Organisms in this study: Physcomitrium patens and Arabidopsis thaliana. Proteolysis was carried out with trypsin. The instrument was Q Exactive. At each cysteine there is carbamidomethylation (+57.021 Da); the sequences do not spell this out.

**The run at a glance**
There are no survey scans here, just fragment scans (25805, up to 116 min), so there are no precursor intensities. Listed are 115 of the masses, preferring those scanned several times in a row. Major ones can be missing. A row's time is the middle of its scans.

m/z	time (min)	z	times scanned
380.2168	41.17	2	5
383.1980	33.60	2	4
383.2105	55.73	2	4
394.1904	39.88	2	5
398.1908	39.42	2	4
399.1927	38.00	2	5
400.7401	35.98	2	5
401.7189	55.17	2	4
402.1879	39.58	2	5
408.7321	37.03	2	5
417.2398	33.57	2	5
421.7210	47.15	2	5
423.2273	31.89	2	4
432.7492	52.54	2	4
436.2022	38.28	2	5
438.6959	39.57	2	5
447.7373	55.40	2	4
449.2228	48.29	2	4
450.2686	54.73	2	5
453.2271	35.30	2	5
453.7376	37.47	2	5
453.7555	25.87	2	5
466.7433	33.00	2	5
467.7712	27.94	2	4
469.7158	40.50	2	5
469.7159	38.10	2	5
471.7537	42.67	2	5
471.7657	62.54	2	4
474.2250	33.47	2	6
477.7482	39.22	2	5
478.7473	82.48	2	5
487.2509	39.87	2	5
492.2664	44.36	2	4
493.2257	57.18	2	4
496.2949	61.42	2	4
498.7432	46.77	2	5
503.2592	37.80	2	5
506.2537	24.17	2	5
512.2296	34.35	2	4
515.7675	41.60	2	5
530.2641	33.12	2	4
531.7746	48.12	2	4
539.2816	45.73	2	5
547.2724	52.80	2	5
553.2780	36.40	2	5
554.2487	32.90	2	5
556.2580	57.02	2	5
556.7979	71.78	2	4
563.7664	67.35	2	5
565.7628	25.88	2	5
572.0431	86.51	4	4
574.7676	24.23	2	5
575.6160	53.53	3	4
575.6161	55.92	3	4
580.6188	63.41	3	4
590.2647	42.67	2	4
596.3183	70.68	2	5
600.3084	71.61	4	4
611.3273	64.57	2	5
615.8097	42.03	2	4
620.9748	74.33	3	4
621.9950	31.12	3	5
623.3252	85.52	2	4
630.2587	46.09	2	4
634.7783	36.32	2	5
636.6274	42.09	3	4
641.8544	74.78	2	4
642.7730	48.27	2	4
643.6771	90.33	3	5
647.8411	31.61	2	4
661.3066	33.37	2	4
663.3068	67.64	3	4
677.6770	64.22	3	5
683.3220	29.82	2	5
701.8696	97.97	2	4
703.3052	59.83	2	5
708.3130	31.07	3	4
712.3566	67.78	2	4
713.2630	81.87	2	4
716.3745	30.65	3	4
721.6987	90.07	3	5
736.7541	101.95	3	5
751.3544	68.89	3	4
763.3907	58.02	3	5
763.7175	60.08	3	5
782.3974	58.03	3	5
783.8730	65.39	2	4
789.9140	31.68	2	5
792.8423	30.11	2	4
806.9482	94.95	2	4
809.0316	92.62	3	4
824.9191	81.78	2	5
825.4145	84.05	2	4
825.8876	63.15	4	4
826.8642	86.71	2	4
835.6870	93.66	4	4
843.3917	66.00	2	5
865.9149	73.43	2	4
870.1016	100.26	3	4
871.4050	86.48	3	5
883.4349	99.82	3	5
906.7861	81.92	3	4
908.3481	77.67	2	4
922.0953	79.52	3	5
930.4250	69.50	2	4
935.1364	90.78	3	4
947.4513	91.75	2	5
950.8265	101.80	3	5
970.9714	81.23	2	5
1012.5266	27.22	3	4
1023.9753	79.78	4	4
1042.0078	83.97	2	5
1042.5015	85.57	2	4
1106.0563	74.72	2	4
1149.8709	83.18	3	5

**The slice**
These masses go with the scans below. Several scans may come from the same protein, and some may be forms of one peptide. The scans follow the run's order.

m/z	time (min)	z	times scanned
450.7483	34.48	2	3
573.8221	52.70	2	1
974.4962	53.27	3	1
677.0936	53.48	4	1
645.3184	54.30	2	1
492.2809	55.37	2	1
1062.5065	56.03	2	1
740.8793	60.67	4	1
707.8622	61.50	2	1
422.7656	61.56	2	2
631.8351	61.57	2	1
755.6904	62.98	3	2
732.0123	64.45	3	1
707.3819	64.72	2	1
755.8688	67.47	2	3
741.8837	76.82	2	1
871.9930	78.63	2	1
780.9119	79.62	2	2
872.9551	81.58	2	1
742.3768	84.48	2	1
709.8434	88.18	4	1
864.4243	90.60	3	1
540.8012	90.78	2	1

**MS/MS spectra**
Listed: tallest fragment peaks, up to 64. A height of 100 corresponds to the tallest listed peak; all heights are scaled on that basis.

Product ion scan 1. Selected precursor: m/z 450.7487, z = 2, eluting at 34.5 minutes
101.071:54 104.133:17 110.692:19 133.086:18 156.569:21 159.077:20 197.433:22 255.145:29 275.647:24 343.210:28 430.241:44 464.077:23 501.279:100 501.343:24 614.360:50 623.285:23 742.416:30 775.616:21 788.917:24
Best candidate: ASQIASAPR
Chance of being right: 0.99
Protein: Photosystem I iron-sulfur center (psaC, Q6YXQ2)
Fragment matches: 343.210 is y3 | 430.241 is y4 | 501.279 is y5 | 614.360 is y6 | 742.416 is y7 | 159.077 is b2 | 255.145 is y2-NH3 | 101.071 is Imm-Q

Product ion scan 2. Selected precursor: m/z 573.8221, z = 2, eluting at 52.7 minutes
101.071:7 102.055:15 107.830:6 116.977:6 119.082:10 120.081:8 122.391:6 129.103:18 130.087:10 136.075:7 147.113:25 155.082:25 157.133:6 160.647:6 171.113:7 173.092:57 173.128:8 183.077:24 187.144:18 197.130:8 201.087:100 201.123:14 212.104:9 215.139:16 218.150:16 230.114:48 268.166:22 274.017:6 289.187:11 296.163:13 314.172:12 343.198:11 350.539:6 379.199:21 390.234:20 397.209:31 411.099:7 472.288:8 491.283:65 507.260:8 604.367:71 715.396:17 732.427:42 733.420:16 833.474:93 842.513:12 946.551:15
Best candidate: EAITQITTAAK
Chance of being right: 0.99
Protein: Ribosomal protein (LOC112276991, A9RN42)
Fragment matches: 147.113 is y1 | 218.150 is y2 | 289.187 is y3 | 390.234 is y4 | 491.283 is y5 | 604.367 is y6 | 732.427 is y7 | 833.474 is y8 | 946.551 is y9 | 201.087 is b2 | 314.172 is b3 | 129.103 is y1-H2O | 130.087 is y1-NH3 | 201.123 is y2-NH3 | 715.396 is y7-NH3 | 183.077 is b2-H2O | 296.163 is b3-H2O | 397.209 is b4-H2O | 102.055 is a1 | 173.092 is a2 | 187.144 is internal IT-CO | 197.130 is internal IT-H2O | 212.104 is internal TQ-H2O | 215.139 is internal IT | 230.114 is internal TQ | 343.198 is internal ITQ | 101.071 is Imm-Q

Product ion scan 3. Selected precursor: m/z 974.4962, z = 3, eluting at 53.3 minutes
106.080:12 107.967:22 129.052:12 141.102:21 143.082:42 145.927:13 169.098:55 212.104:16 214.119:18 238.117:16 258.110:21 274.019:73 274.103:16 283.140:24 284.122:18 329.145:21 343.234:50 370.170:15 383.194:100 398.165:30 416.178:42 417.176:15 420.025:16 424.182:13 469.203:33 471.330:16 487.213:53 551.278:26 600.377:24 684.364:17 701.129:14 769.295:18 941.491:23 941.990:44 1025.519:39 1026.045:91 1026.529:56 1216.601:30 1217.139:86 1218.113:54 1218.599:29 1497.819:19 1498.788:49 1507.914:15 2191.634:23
Best candidate: AAADSAPAVDPAPASEPVEETKVDEKPVK as its M+3 isotope
Chance of being right: 0.90
Protein: H15 domain-containing protein (LOC112282747, A9SF83)
Fragment matches: 343.234 is y3 | 471.330 is y4 | 600.377 is y5 | 1497.819 is y13 | 941.491 is y17++ | 143.082 is b2 | 214.119 is b3 | 329.145 is b4 | 416.178 is b5 | 487.213 is b6 | 398.165 is b5-H2O | 469.203 is b6-H2O | 258.110 is internal AAD | 274.103 is internal ADS | 284.122 is internal DPA | 383.194 is internal PAVD | 941.990 is y17++ iso1

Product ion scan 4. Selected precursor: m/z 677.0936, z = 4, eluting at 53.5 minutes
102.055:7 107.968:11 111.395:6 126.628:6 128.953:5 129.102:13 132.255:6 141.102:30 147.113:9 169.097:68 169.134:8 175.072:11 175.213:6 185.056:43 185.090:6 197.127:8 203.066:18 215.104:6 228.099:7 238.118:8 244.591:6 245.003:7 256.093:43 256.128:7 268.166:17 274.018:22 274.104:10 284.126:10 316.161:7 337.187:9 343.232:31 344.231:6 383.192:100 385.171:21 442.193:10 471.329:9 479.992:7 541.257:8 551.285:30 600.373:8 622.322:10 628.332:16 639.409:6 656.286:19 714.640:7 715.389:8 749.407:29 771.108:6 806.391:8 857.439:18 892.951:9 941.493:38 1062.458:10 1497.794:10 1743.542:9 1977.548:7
Best candidate: DSAPAVDPAPASEPVEETKVDEKPVK
Chance of being right: 0.99
Protein: H15 domain-containing protein (LOC112282747, A9SF83)
Fragment matches: 147.113 is y1 | 343.232 is y3 | 471.329 is y4 | 600.373 is y5 | 715.389 is y6 | 1497.794 is y13 | 749.407 is y13++ | 857.439 is y15++ | 892.951 is y16++ | 941.493 is y17++ | 203.066 is b2 | 274.104 is b3 | 442.193 is b5 | 541.257 is b6 | 656.286 is b7 | 129.102 is y1-H2O | 185.056 is b2-H2O | 256.093 is b3-H2O | 175.072 is a2 | 238.118 is internal SAP-H2O | 256.128 is internal SAP | 268.166 is internal PAV | 337.187 is internal PAPA | 383.192 is internal PAVD | 385.171 is internal PASE | 102.055 is Imm-E

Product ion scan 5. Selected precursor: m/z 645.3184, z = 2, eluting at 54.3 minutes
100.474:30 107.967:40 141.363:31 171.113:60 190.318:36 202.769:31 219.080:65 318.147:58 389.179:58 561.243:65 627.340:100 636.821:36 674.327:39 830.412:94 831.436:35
Best candidate: AVM(ox)AAGVIPECR
Chance of being right: 0.99
Protein: Plastid ribosomal protein S21 (LOC112276135, A0A2K1IJB4)
Fragment matches: 561.243 is y4 | 674.327 is y5 | 830.412 is y7 | 171.113 is b2 | 318.147 is b3 | 389.179 is b4 | 219.080 is internal M(ox)A

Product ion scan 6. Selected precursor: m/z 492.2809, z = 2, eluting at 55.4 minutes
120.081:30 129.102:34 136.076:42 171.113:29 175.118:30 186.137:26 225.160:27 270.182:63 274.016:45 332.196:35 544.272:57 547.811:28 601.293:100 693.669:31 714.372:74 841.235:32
Best candidate: IGVLGPN(deam)GAGK
Chance of being right: 0.95
Protein: ABC transporter domain-containing protein (LOC112278821, A0A2K1L300)
Fragment matches: 332.196 is y4 | 544.272 is y6 | 601.293 is y7 | 714.372 is y8 | 171.113 is b2 | 270.182 is b3 | 129.102 is y1-H2O

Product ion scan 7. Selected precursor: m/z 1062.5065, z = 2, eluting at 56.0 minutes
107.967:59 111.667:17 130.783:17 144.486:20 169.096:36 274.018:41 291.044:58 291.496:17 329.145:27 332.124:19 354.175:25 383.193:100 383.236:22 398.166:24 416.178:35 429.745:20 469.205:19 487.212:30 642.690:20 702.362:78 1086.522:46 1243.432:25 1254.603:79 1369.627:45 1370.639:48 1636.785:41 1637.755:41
Best candidate: AAADSAPAVDPAPASEPVEETK as its M+1 isotope
Chance of being right: 0.90
Protein: H15 domain-containing protein (LOC112282747, A9SF83)
Fragment matches: 702.362 is y6 | 1086.522 is y10 | 1254.603 is y12 | 1369.627 is y13 | 1636.785 is y16 | 329.145 is b4 | 416.178 is b5 | 487.212 is b6 | 398.166 is b5-H2O | 469.205 is b6-H2O | 169.096 is internal AP | 383.193 is internal PAVD | 1370.639 is y13 iso1

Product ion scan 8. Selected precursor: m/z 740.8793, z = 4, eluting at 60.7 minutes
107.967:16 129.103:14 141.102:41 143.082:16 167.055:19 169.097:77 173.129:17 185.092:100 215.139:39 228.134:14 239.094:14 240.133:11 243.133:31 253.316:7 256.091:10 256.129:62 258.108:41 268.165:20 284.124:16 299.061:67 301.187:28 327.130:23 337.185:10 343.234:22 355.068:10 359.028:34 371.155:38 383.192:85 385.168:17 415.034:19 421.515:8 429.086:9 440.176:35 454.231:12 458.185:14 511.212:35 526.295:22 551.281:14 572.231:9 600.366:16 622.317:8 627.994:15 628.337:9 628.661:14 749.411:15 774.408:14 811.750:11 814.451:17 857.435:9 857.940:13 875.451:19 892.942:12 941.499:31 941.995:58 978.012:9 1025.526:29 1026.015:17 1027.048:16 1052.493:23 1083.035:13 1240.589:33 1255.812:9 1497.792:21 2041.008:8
Compared with scan 4, this peptide measures about 255.14 Da heavier. The peaks in common include scan 4's y3, y5, y13, y13++, y15++ and y17++.
Best candidate: (ac)-AAADSAPAVDPAPASEPVEETKVDEKPVK
Chance of being right: 0.90
Protein: H15 domain-containing protein (LOC112282747, A9SF83)
Fragment matches: 343.234 is y3 | 600.366 is y5 | 814.451 is y7 | 1497.792 is y13 | 749.411 is y13++ | 857.435 is y15++ | 941.499 is y17++ | 627.994 is y17+++ | 1025.526 is y19++ | 1083.035 is y20++ | 185.092 is b2 | 256.129 is b3 | 371.155 is b4 | 458.185 is b5 | 129.103 is y1-H2O | 440.176 is b5-H2O | 511.212 is b6-H2O | 228.134 is a3 | 240.133 is internal APA | 258.108 is internal AAD | 268.165 is internal PAV | 284.124 is internal DPA | 337.185 is internal PAPA | 383.192 is internal PAVD | 385.168 is internal PASE | 551.281 is internal PAVDPA | 857.940 is y15++ iso1 | 941.995 is y17++ iso1

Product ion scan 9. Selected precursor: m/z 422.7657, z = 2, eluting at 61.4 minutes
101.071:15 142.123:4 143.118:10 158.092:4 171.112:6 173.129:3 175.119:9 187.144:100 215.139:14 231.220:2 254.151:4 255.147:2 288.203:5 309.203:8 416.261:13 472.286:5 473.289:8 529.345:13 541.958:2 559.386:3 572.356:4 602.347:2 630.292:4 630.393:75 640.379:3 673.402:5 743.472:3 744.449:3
Best candidate: TLTIQLR
Chance of being right: 0.99
Protein: H15 domain-containing protein (LOC112282747, A9SF83)
Fragment matches: 175.119 is y1 | 288.203 is y2 | 416.261 is y3 | 529.345 is y4 | 630.393 is y5 | 743.472 is y6 | 215.139 is b2 | 158.092 is y1-NH3 | 187.144 is a2 | 101.071 is Imm-Q

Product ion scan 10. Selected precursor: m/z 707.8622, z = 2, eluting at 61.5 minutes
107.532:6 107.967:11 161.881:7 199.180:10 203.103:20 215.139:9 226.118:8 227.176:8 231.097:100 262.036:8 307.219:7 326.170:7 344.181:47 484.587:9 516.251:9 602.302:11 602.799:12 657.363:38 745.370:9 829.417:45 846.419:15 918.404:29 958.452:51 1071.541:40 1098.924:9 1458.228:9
Best candidate: TEILEGDGGPGTLR
Chance of being right: 0.90
Protein: Bet v I/Major latex protein domain-containing protein (LOC112284867, A0A7I4E8Q7)
Fragment matches: 657.363 is y7 | 829.417 is y9 | 958.452 is y10 | 1071.541 is y11 | 231.097 is b2 | 344.181 is b3 | 326.170 is b3-H2O | 203.103 is a2 | 199.180 is internal IL-CO | 215.139 is internal TL | 227.176 is internal IL

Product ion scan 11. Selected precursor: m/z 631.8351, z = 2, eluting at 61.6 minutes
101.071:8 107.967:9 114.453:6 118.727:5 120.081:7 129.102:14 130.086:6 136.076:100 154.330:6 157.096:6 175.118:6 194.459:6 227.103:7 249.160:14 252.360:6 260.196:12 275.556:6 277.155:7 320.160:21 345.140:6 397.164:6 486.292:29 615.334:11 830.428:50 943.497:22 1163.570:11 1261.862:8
Best candidate: VGYLSQEPELK
Chance of being right: 0.99
Protein: ABC transporter domain-containing protein (LOC112278821, A0A2K1L300)
Fragment matches: 260.196 is y2 | 486.292 is y4 | 615.334 is y5 | 830.428 is y7 | 943.497 is y8 | 157.096 is b2 | 320.160 is b3 | 130.086 is y1-NH3 | 129.102 is a2 | 227.103 is internal EP | 249.160 is internal YL-CO | 277.155 is internal YL | 345.140 is internal SQE | 101.071 is Imm-Q | 136.076 is Imm-Y

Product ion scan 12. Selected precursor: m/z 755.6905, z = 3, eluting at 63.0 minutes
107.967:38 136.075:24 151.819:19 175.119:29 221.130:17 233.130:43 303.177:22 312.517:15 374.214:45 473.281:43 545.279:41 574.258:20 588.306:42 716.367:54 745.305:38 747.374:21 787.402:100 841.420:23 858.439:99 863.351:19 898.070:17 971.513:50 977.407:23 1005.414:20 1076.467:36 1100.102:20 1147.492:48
Best candidate: ADRDEASPYAAM(ox)LAAQDVAQR
Chance of being right: 0.99
Protein: 40S ribosomal protein S14 (LOC112292145, A9TNC8)
Fragment matches: 175.119 is y1 | 303.177 is y2 | 374.214 is y3 | 473.281 is y4 | 588.306 is y5 | 716.367 is y6 | 787.402 is y7 | 858.439 is y8 | 971.513 is y9 | 745.305 is b7 | 1005.414 is b9 | 1076.467 is b10 | 1147.492 is b11 | 574.258 is b11++ | 841.420 is y8-NH3 | 136.075 is Imm-Y

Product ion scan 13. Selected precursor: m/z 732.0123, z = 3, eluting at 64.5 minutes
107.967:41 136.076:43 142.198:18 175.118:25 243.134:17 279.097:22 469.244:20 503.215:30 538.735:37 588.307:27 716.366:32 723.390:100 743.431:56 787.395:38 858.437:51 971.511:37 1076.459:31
Against scan 12, the neutral mass is about 71.03 Da lighter. The peaks in common include that scan's y1, y5, y6, y7 and y8. Moved by the same mass, divided by the ion's charge: that scan's b11 to 1076.459 (b10 here), b11++ to 538.735 (b10++ here).
Best candidate: DRDEASPYAAM(ox)LAAQDVAQR
Chance of being right: 0.90
Protein: 40S ribosomal protein S14 (LOC112292145, A9TNC8)
Fragment matches: 175.118 is y1 | 588.307 is y5 | 716.366 is y6 | 787.395 is y7 | 858.437 is y8 | 503.215 is b9++ | 1076.459 is b10 | 538.735 is b10++ | 136.076 is Imm-Y

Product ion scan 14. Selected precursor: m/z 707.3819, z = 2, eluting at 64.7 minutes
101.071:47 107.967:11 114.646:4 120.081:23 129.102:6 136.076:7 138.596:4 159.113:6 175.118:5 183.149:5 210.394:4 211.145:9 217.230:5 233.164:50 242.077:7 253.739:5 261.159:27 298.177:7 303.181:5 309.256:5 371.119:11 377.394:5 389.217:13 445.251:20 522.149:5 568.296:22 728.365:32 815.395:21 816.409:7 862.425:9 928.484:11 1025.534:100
Best candidate: FIQPLSPADAAQR
Chance of being right: 0.99
Protein: Uncharacterized protein (LOC112282949, A9S1E8)
Fragment matches: 175.118 is y1 | 445.251 is y4 | 728.365 is y7 | 815.395 is y8 | 928.484 is y9 | 1025.534 is y10 | 261.159 is b2 | 389.217 is b3 | 568.296 is y11-H2O++ | 233.164 is a2 | 183.149 is internal PL-CO | 211.145 is internal PL | 298.177 is internal PLS | 101.071 is Imm-Q | 120.081 is Imm-F

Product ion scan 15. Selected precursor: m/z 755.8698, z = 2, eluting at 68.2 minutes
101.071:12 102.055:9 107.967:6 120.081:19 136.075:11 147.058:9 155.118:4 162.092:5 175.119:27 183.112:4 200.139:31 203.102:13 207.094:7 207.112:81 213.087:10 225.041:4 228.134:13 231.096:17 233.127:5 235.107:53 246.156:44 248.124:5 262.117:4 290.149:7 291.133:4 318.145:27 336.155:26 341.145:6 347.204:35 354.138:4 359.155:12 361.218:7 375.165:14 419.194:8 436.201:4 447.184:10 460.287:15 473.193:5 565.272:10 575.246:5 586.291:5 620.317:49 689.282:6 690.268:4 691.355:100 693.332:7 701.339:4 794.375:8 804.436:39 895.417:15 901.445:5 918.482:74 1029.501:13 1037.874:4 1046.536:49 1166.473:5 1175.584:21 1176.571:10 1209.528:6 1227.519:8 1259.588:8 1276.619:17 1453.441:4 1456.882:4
Best candidate: SFTEQNLACITAR
Chance of being right: 0.99
Protein: Lipocalin/cytosolic fatty-acid binding domain-containing protein (LOC112288626, A9SJW5)
Fragment matches: 175.119 is y1 | 246.156 is y2 | 347.204 is y3 | 460.287 is y4 | 620.317 is y5 | 691.355 is y6 | 804.436 is y7 | 918.482 is y8 | 1046.536 is y9 | 1175.584 is y10 | 1276.619 is y11 | 235.107 is b2 | 336.155 is b3 | 318.145 is b3-H2O | 447.184 is b4-H2O | 575.246 is b5-H2O | 689.282 is b6-H2O | 690.268 is b6-NH3 | 207.112 is a2 | 200.139 is internal NL-CO | 203.102 is internal TE-CO | 213.087 is internal TE-H2O | 228.134 is internal NL | 231.096 is internal TE | 341.145 is internal TEQ-H2O | 359.155 is internal TEQ | 101.071 is Imm-Q | 102.055 is Imm-E | 120.081 is Imm-F

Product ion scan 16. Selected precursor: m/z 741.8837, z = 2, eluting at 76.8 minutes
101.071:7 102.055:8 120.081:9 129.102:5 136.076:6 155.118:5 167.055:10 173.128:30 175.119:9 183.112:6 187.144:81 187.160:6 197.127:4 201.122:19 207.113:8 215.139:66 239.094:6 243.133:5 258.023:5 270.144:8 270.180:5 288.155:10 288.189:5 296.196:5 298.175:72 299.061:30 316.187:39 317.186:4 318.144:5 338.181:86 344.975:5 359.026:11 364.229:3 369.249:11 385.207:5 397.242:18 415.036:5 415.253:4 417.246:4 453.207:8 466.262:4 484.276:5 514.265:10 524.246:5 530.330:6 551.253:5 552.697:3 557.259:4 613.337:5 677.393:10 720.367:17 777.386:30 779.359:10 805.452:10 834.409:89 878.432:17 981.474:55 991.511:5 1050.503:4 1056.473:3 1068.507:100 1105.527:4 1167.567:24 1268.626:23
Best candidate: TLTVSFGGPVADYR
Chance of being right: 0.99
Protein: Lipocalin/cytosolic fatty-acid binding domain-containing protein (LOC112288626, A9SJW5)
Fragment matches: 175.119 is y1 | 338.181 is y2 | 453.207 is y3 | 524.246 is y4 | 720.367 is y6 | 777.386 is y7 | 834.409 is y8 | 981.474 is y9 | 1068.507 is y10 | 1167.567 is y11 | 1268.626 is y12 | 215.139 is b2 | 316.187 is b3 | 415.253 is b4 | 1050.503 is y10-H2O | 197.127 is b2-H2O | 298.175 is b3-H2O | 397.242 is b4-H2O | 484.276 is b5-H2O | 187.144 is a2 | 288.189 is a3 | 173.128 is internal TV-CO | 183.112 is internal TV-H2O | 201.122 is internal TV | 270.144 is internal TVS-H2O | 288.155 is internal TVS | 120.081 is Imm-F | 136.076 is Imm-Y

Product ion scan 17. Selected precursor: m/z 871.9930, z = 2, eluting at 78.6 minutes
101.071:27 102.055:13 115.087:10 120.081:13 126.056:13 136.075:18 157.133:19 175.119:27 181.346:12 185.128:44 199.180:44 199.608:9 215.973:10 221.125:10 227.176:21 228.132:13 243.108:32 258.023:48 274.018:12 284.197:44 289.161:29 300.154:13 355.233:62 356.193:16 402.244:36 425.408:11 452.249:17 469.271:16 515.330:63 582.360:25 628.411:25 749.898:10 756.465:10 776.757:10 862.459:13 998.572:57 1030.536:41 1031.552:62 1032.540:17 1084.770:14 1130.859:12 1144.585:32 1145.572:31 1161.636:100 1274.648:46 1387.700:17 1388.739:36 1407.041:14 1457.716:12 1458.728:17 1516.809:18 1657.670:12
Best candidate: LIQNLYQNQILLNR
Chance of being right: 0.90
Protein: Large ribosomal subunit protein bL20c (rpl20, Q6YXM5)
Fragment matches: 175.119 is y1 | 289.161 is y2 | 402.244 is y3 | 515.330 is y4 | 628.411 is y5 | 756.465 is y6 | 998.572 is y8 | 1161.636 is y9 | 1388.739 is y11 | 1516.809 is y12 | 227.176 is b2 | 355.233 is b3 | 469.271 is b4 | 582.360 is b5 | 452.249 is b4-NH3 | 199.180 is a2 | 228.132 is internal NL | 243.108 is internal QN | 356.193 is internal IQN | 101.071 is Imm-Q | 136.075 is Imm-Y

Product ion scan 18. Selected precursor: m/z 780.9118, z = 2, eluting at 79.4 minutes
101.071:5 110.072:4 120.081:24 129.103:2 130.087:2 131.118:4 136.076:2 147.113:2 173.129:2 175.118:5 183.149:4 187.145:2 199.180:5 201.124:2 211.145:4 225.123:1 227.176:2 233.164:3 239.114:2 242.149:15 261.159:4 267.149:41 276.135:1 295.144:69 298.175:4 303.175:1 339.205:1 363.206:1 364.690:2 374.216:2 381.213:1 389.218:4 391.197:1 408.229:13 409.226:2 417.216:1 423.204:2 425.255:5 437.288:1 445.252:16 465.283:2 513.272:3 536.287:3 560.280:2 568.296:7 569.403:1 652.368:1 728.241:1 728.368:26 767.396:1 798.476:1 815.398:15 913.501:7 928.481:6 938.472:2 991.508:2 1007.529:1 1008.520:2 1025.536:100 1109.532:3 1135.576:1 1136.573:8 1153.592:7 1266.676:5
Compared with scan 14, this peptide measures about 147.06 Da heavier. Recurring here: scan 14's y1, y4, y7, y8, y9 and y10. Moved by the same mass: scan 14's b2 to 408.229 (b3 here), b3 to 536.287 (b4 here).
Best candidate: FFIQPLSPADAAQR
Chance of being right: 0.99
Protein: Uncharacterized protein (LOC112282949, A9S1E8)
Fragment matches: 175.118 is y1 | 303.175 is y2 | 374.216 is y3 | 445.252 is y4 | 560.280 is y5 | 728.368 is y7 | 364.690 is y7++ | 815.398 is y8 | 928.481 is y9 | 1025.536 is y10 | 513.272 is y10++ | 1153.592 is y11 | 1266.676 is y12 | 295.144 is b2 | 408.229 is b3 | 536.287 is b4 | 1007.529 is y10-H2O | 1008.520 is y10-NH3 | 1135.576 is y11-H2O | 1136.573 is y11-NH3 | 568.296 is y11-H2O++ | 267.149 is a2 | 173.129 is internal LS-CO | 183.149 is internal PL-CO | 201.124 is internal LS | 211.145 is internal PL | 233.164 is internal FI-CO | 242.149 is internal IQ | 261.159 is internal FI | 298.175 is internal PLS | 339.205 is internal IQP | 389.218 is internal FIQ | 101.071 is Imm-Q | 120.081 is Imm-F

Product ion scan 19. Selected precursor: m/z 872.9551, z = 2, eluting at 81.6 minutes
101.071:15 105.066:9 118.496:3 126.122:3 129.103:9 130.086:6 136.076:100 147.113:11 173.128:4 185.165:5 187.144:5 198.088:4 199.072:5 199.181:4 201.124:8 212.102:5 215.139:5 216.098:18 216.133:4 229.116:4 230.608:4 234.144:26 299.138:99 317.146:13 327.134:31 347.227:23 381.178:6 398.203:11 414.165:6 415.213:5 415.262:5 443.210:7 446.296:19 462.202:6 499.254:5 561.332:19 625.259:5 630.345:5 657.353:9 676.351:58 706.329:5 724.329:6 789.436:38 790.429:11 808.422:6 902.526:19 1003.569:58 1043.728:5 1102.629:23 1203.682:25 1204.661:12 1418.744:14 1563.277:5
Best candidate: YYSQTVTLLN(deam)DVLSK
Chance of being right: 0.99
Protein: Uncharacterized protein (LOC112282949, A9S1E8)
Fragment matches: 147.113 is y1 | 234.144 is y2 | 347.227 is y3 | 446.296 is y4 | 676.351 is y6 | 789.436 is y7 | 902.526 is y8 | 1003.569 is y9 | 1102.629 is y10 | 1203.682 is y11 | 327.134 is b2 | 414.165 is b3 | 129.103 is y1-H2O | 130.086 is y1-NH3 | 216.133 is y2-H2O | 625.259 is b5-H2O | 724.329 is b6-H2O | 299.138 is a2 | 173.128 is internal TV-CO | 187.144 is internal TL-CO | 198.088 is internal SQ-H2O | 201.124 is internal TV | 215.139 is internal TL | 216.098 is internal SQ | 229.116 is internal LN(deam) | 317.146 is internal SQT | 443.210 is internal LN(deam)DV | 101.071 is Imm-Q | 136.076 is Imm-Y

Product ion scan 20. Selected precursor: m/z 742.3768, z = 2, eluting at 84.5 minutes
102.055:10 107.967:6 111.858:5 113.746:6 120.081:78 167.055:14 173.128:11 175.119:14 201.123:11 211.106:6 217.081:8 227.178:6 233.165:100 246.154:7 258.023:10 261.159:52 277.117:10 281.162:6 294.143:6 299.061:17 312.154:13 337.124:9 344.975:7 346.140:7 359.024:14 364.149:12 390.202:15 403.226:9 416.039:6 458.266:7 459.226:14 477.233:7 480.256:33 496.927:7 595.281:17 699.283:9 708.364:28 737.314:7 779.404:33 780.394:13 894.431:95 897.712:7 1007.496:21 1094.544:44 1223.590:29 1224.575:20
Best candidate: LFESLN(deam)ALDYAAR
Chance of being right: 0.98
Protein: Uncharacterized protein (LOC112282949, A9S1E8)
Fragment matches: 175.119 is y1 | 246.154 is y2 | 480.256 is y4 | 595.281 is y5 | 708.364 is y6 | 779.404 is y7 | 894.431 is y8 | 1094.544 is y10 | 1223.590 is y11 | 261.159 is b2 | 390.202 is b3 | 477.233 is b4 | 459.226 is b4-H2O | 233.165 is a2 | 173.128 is internal SL-CO | 201.123 is internal SL | 217.081 is internal ES | 277.117 is internal FE | 346.140 is internal FES-H2O | 364.149 is internal FES | 102.055 is Imm-E | 120.081 is Imm-F

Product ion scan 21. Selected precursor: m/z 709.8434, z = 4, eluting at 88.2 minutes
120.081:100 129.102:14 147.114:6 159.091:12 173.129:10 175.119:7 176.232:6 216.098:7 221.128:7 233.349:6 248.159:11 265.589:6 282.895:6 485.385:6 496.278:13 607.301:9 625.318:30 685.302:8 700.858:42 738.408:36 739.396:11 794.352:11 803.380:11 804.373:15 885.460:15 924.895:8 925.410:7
Best candidate: LSDKNEDGTLDRNEFNTFLETFTK as its M+2 isotope
Chance of being right: 0.65
Other possibilities: LSDKNEDGTLDRNEFN(deam)TFLETFTK as its M+1 isotope, 0.10; LSDKNEDGTLDRN(deam)EFNTFLETFTK as its M+1 isotope, 0.05; LSDKN(deam)EDGTLDRNEFNTFLETFTK as its M+1 isotope, 0.05
The 1 Da shift has two readings: isotope or deamidation.
Protein: EF-hand domain-containing protein (LOC112289453, A9SEI6)
Fragment matches (best match): 147.114 is y1 | 248.159 is y2 | 496.278 is y4 | 625.318 is y5 | 738.408 is y6 | 885.460 is y7 | 794.352 is b14++ | 129.102 is y1-H2O | 607.301 is y5-H2O | 173.129 is a2 | 216.098 is internal NT | 120.081 is Imm-F

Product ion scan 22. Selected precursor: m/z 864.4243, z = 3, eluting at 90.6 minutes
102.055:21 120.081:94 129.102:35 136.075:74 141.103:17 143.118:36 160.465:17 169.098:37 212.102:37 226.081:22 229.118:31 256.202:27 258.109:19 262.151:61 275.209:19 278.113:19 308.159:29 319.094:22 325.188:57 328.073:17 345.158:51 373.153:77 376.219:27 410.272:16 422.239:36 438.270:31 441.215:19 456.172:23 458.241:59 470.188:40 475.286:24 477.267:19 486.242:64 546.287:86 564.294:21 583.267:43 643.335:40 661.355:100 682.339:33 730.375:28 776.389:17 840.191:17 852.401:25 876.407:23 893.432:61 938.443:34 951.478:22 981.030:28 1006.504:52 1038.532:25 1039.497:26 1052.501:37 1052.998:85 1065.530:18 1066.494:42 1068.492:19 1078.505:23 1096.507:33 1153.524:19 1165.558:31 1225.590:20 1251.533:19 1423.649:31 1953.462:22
Best candidate: M(ox)GPAIPDAGELVEQVDVFDDAEKK as its M+2 isotope
Chance of being right: 0.70
Other possibilities: MGP(ox)AIPDAGELVEQVDVFDDAEKK as its M+2 isotope, 0.10; M(ox)GPAIPDAGELVEQ(deam)VDVFDDAEKK as its M+1 isotope, 0.10
Protein: Bet v I/Major latex protein domain-containing protein (LOC112284867, A0A7I4E8Q7)
Fragment matches (best match): 275.209 is y2 | 475.286 is y4 | 852.401 is y7 | 951.478 is y8 | 1066.494 is y9 | 1165.558 is y10 | 1052.501 is y19++ | 373.153 is b4 | 486.242 is b5 | 1068.492 is b11 | 129.102 is y1-H2O | 422.239 is b5-CH4SO | 345.158 is a4 | 458.241 is a5 | 258.109 is internal AGE | 470.188 is internal PDAGE | 583.267 is internal PDAGEL | 102.055 is Imm-E | 120.081 is Imm-F | 1052.998 is y19++ iso1

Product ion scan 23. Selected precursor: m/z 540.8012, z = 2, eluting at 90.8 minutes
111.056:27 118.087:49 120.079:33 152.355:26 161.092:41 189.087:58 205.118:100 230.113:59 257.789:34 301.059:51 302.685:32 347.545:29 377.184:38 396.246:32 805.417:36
Best candidate: TQFITAITSV
Chance of being right: 0.90
Protein: Large ribosomal subunit protein uL16c (rpl16, Q6YXK9)
Fragment matches: 118.087 is y1 | 205.118 is y2 | 230.113 is b2 | 377.184 is b3 | 161.092 is internal TS-CO | 189.087 is internal TS | 120.079 is Imm-F

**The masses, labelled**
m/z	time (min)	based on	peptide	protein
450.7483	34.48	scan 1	ASQIASAPR	psaC
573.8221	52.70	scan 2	EAITQITTAAK	Ribosomal protein (A9RN42)
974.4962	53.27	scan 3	AAADSAPAVDPAPASEPVEETKVDEKPVK as its M+3 isotope	H15 domain-containing protein (A9SF83)
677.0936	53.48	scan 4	DSAPAVDPAPASEPVEETKVDEKPVK	H15 domain-containing protein (A9SF83)
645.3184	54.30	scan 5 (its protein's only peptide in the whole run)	AVM(ox)AAGVIPECR	Plastid ribosomal protein S21 (A0A2K1IJB4) (rests on one peptide)
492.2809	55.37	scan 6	IGVLGPN(deam)GAGK	ABC transporter domain-containing protein (A0A2K1L300)
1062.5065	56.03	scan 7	AAADSAPAVDPAPASEPVEETK as its M+1 isotope	H15 domain-containing protein (A9SF83)
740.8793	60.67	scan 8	(ac)-AAADSAPAVDPAPASEPVEETKVDEKPVK	H15 domain-containing protein (A9SF83)
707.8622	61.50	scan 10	TEILEGDGGPGTLR	Bet v I/Major latex protein domain-containing protein (A0A7I4E8Q7)
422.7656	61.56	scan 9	TLTIQLR	H15 domain-containing protein (A9SF83)
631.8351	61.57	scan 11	VGYLSQEPELK	ABC transporter domain-containing protein (A0A2K1L300)
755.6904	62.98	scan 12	ADRDEASPYAAM(ox)LAAQDVAQR	40S ribosomal protein S14 (A9TNC8)
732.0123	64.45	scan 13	DRDEASPYAAM(ox)LAAQDVAQR	40S ribosomal protein S14 (A9TNC8)
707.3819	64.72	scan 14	FIQPLSPADAAQR	Uncharacterized protein (A9S1E8)
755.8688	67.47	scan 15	SFTEQNLACITAR	Lipocalin/cytosolic fatty-acid binding domain-containing protein (A9SJW5)
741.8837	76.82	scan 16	TLTVSFGGPVADYR	Lipocalin/cytosolic fatty-acid binding domain-containing protein (A9SJW5)
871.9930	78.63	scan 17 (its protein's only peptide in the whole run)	LIQNLYQNQILLNR	rpl20 (rests on one peptide)
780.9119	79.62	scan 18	FFIQPLSPADAAQR	Uncharacterized protein (A9S1E8)
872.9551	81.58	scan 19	YYSQTVTLLN(deam)DVLSK	Uncharacterized protein (A9S1E8)
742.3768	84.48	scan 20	LFESLN(deam)ALDYAAR	Uncharacterized protein (A9S1E8)
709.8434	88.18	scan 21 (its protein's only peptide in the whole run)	LSDKNEDGTLDRNEFNTFLETFTK as its M+2 isotope (uncertain)	EF-hand domain-containing protein (A9SEI6) (rests on one peptide)
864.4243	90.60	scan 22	M(ox)GPAIPDAGELVEQVDVFDDAEKK as its M+2 isotope (modification uncertain)	Bet v I/Major latex protein domain-containing protein (A0A7I4E8Q7)
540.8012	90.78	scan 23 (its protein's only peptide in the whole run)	TQFITAITSV	rpl16 (rests on one peptide)

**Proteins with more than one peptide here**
- Scans 3, 4, 7, 8 and 9: 4 peptides of H15 domain-containing protein (LOC112282747, A9SF83). These scans cover residues 2-30 and 104-110 of its 292 residues.
- Scans 6 and 11: 2 peptides of ABC transporter domain-containing protein (LOC112278821, A0A2K1L300). These scans cover residues 142-152 and 178-188 of its 661 residues.
- Scans 10 and 22: 2 peptides of Bet v I/Major latex protein domain-containing protein (LOC112284867, A0A7I4E8Q7). These scans cover residues 40-53 and 202-225 of its 374 residues.
- Scans 12 and 13: 2 peptides of 40S ribosomal protein S14 (LOC112292145, A9TNC8). These scans cover residues 64-84 of its 151 residues.
- Scans 14, 18, 19 and 20: 4 peptides of Uncharacterized protein (LOC112282949, A9S1E8). These scans cover residues 121-134, 194-206 and 216-230 of its 232 residues.
- Scans 15 and 16: 2 peptides of Lipocalin/cytosolic fatty-acid binding domain-containing protein (LOC112288626, A9SJW5). These scans cover residues 90-102 and 138-151 of its 231 residues.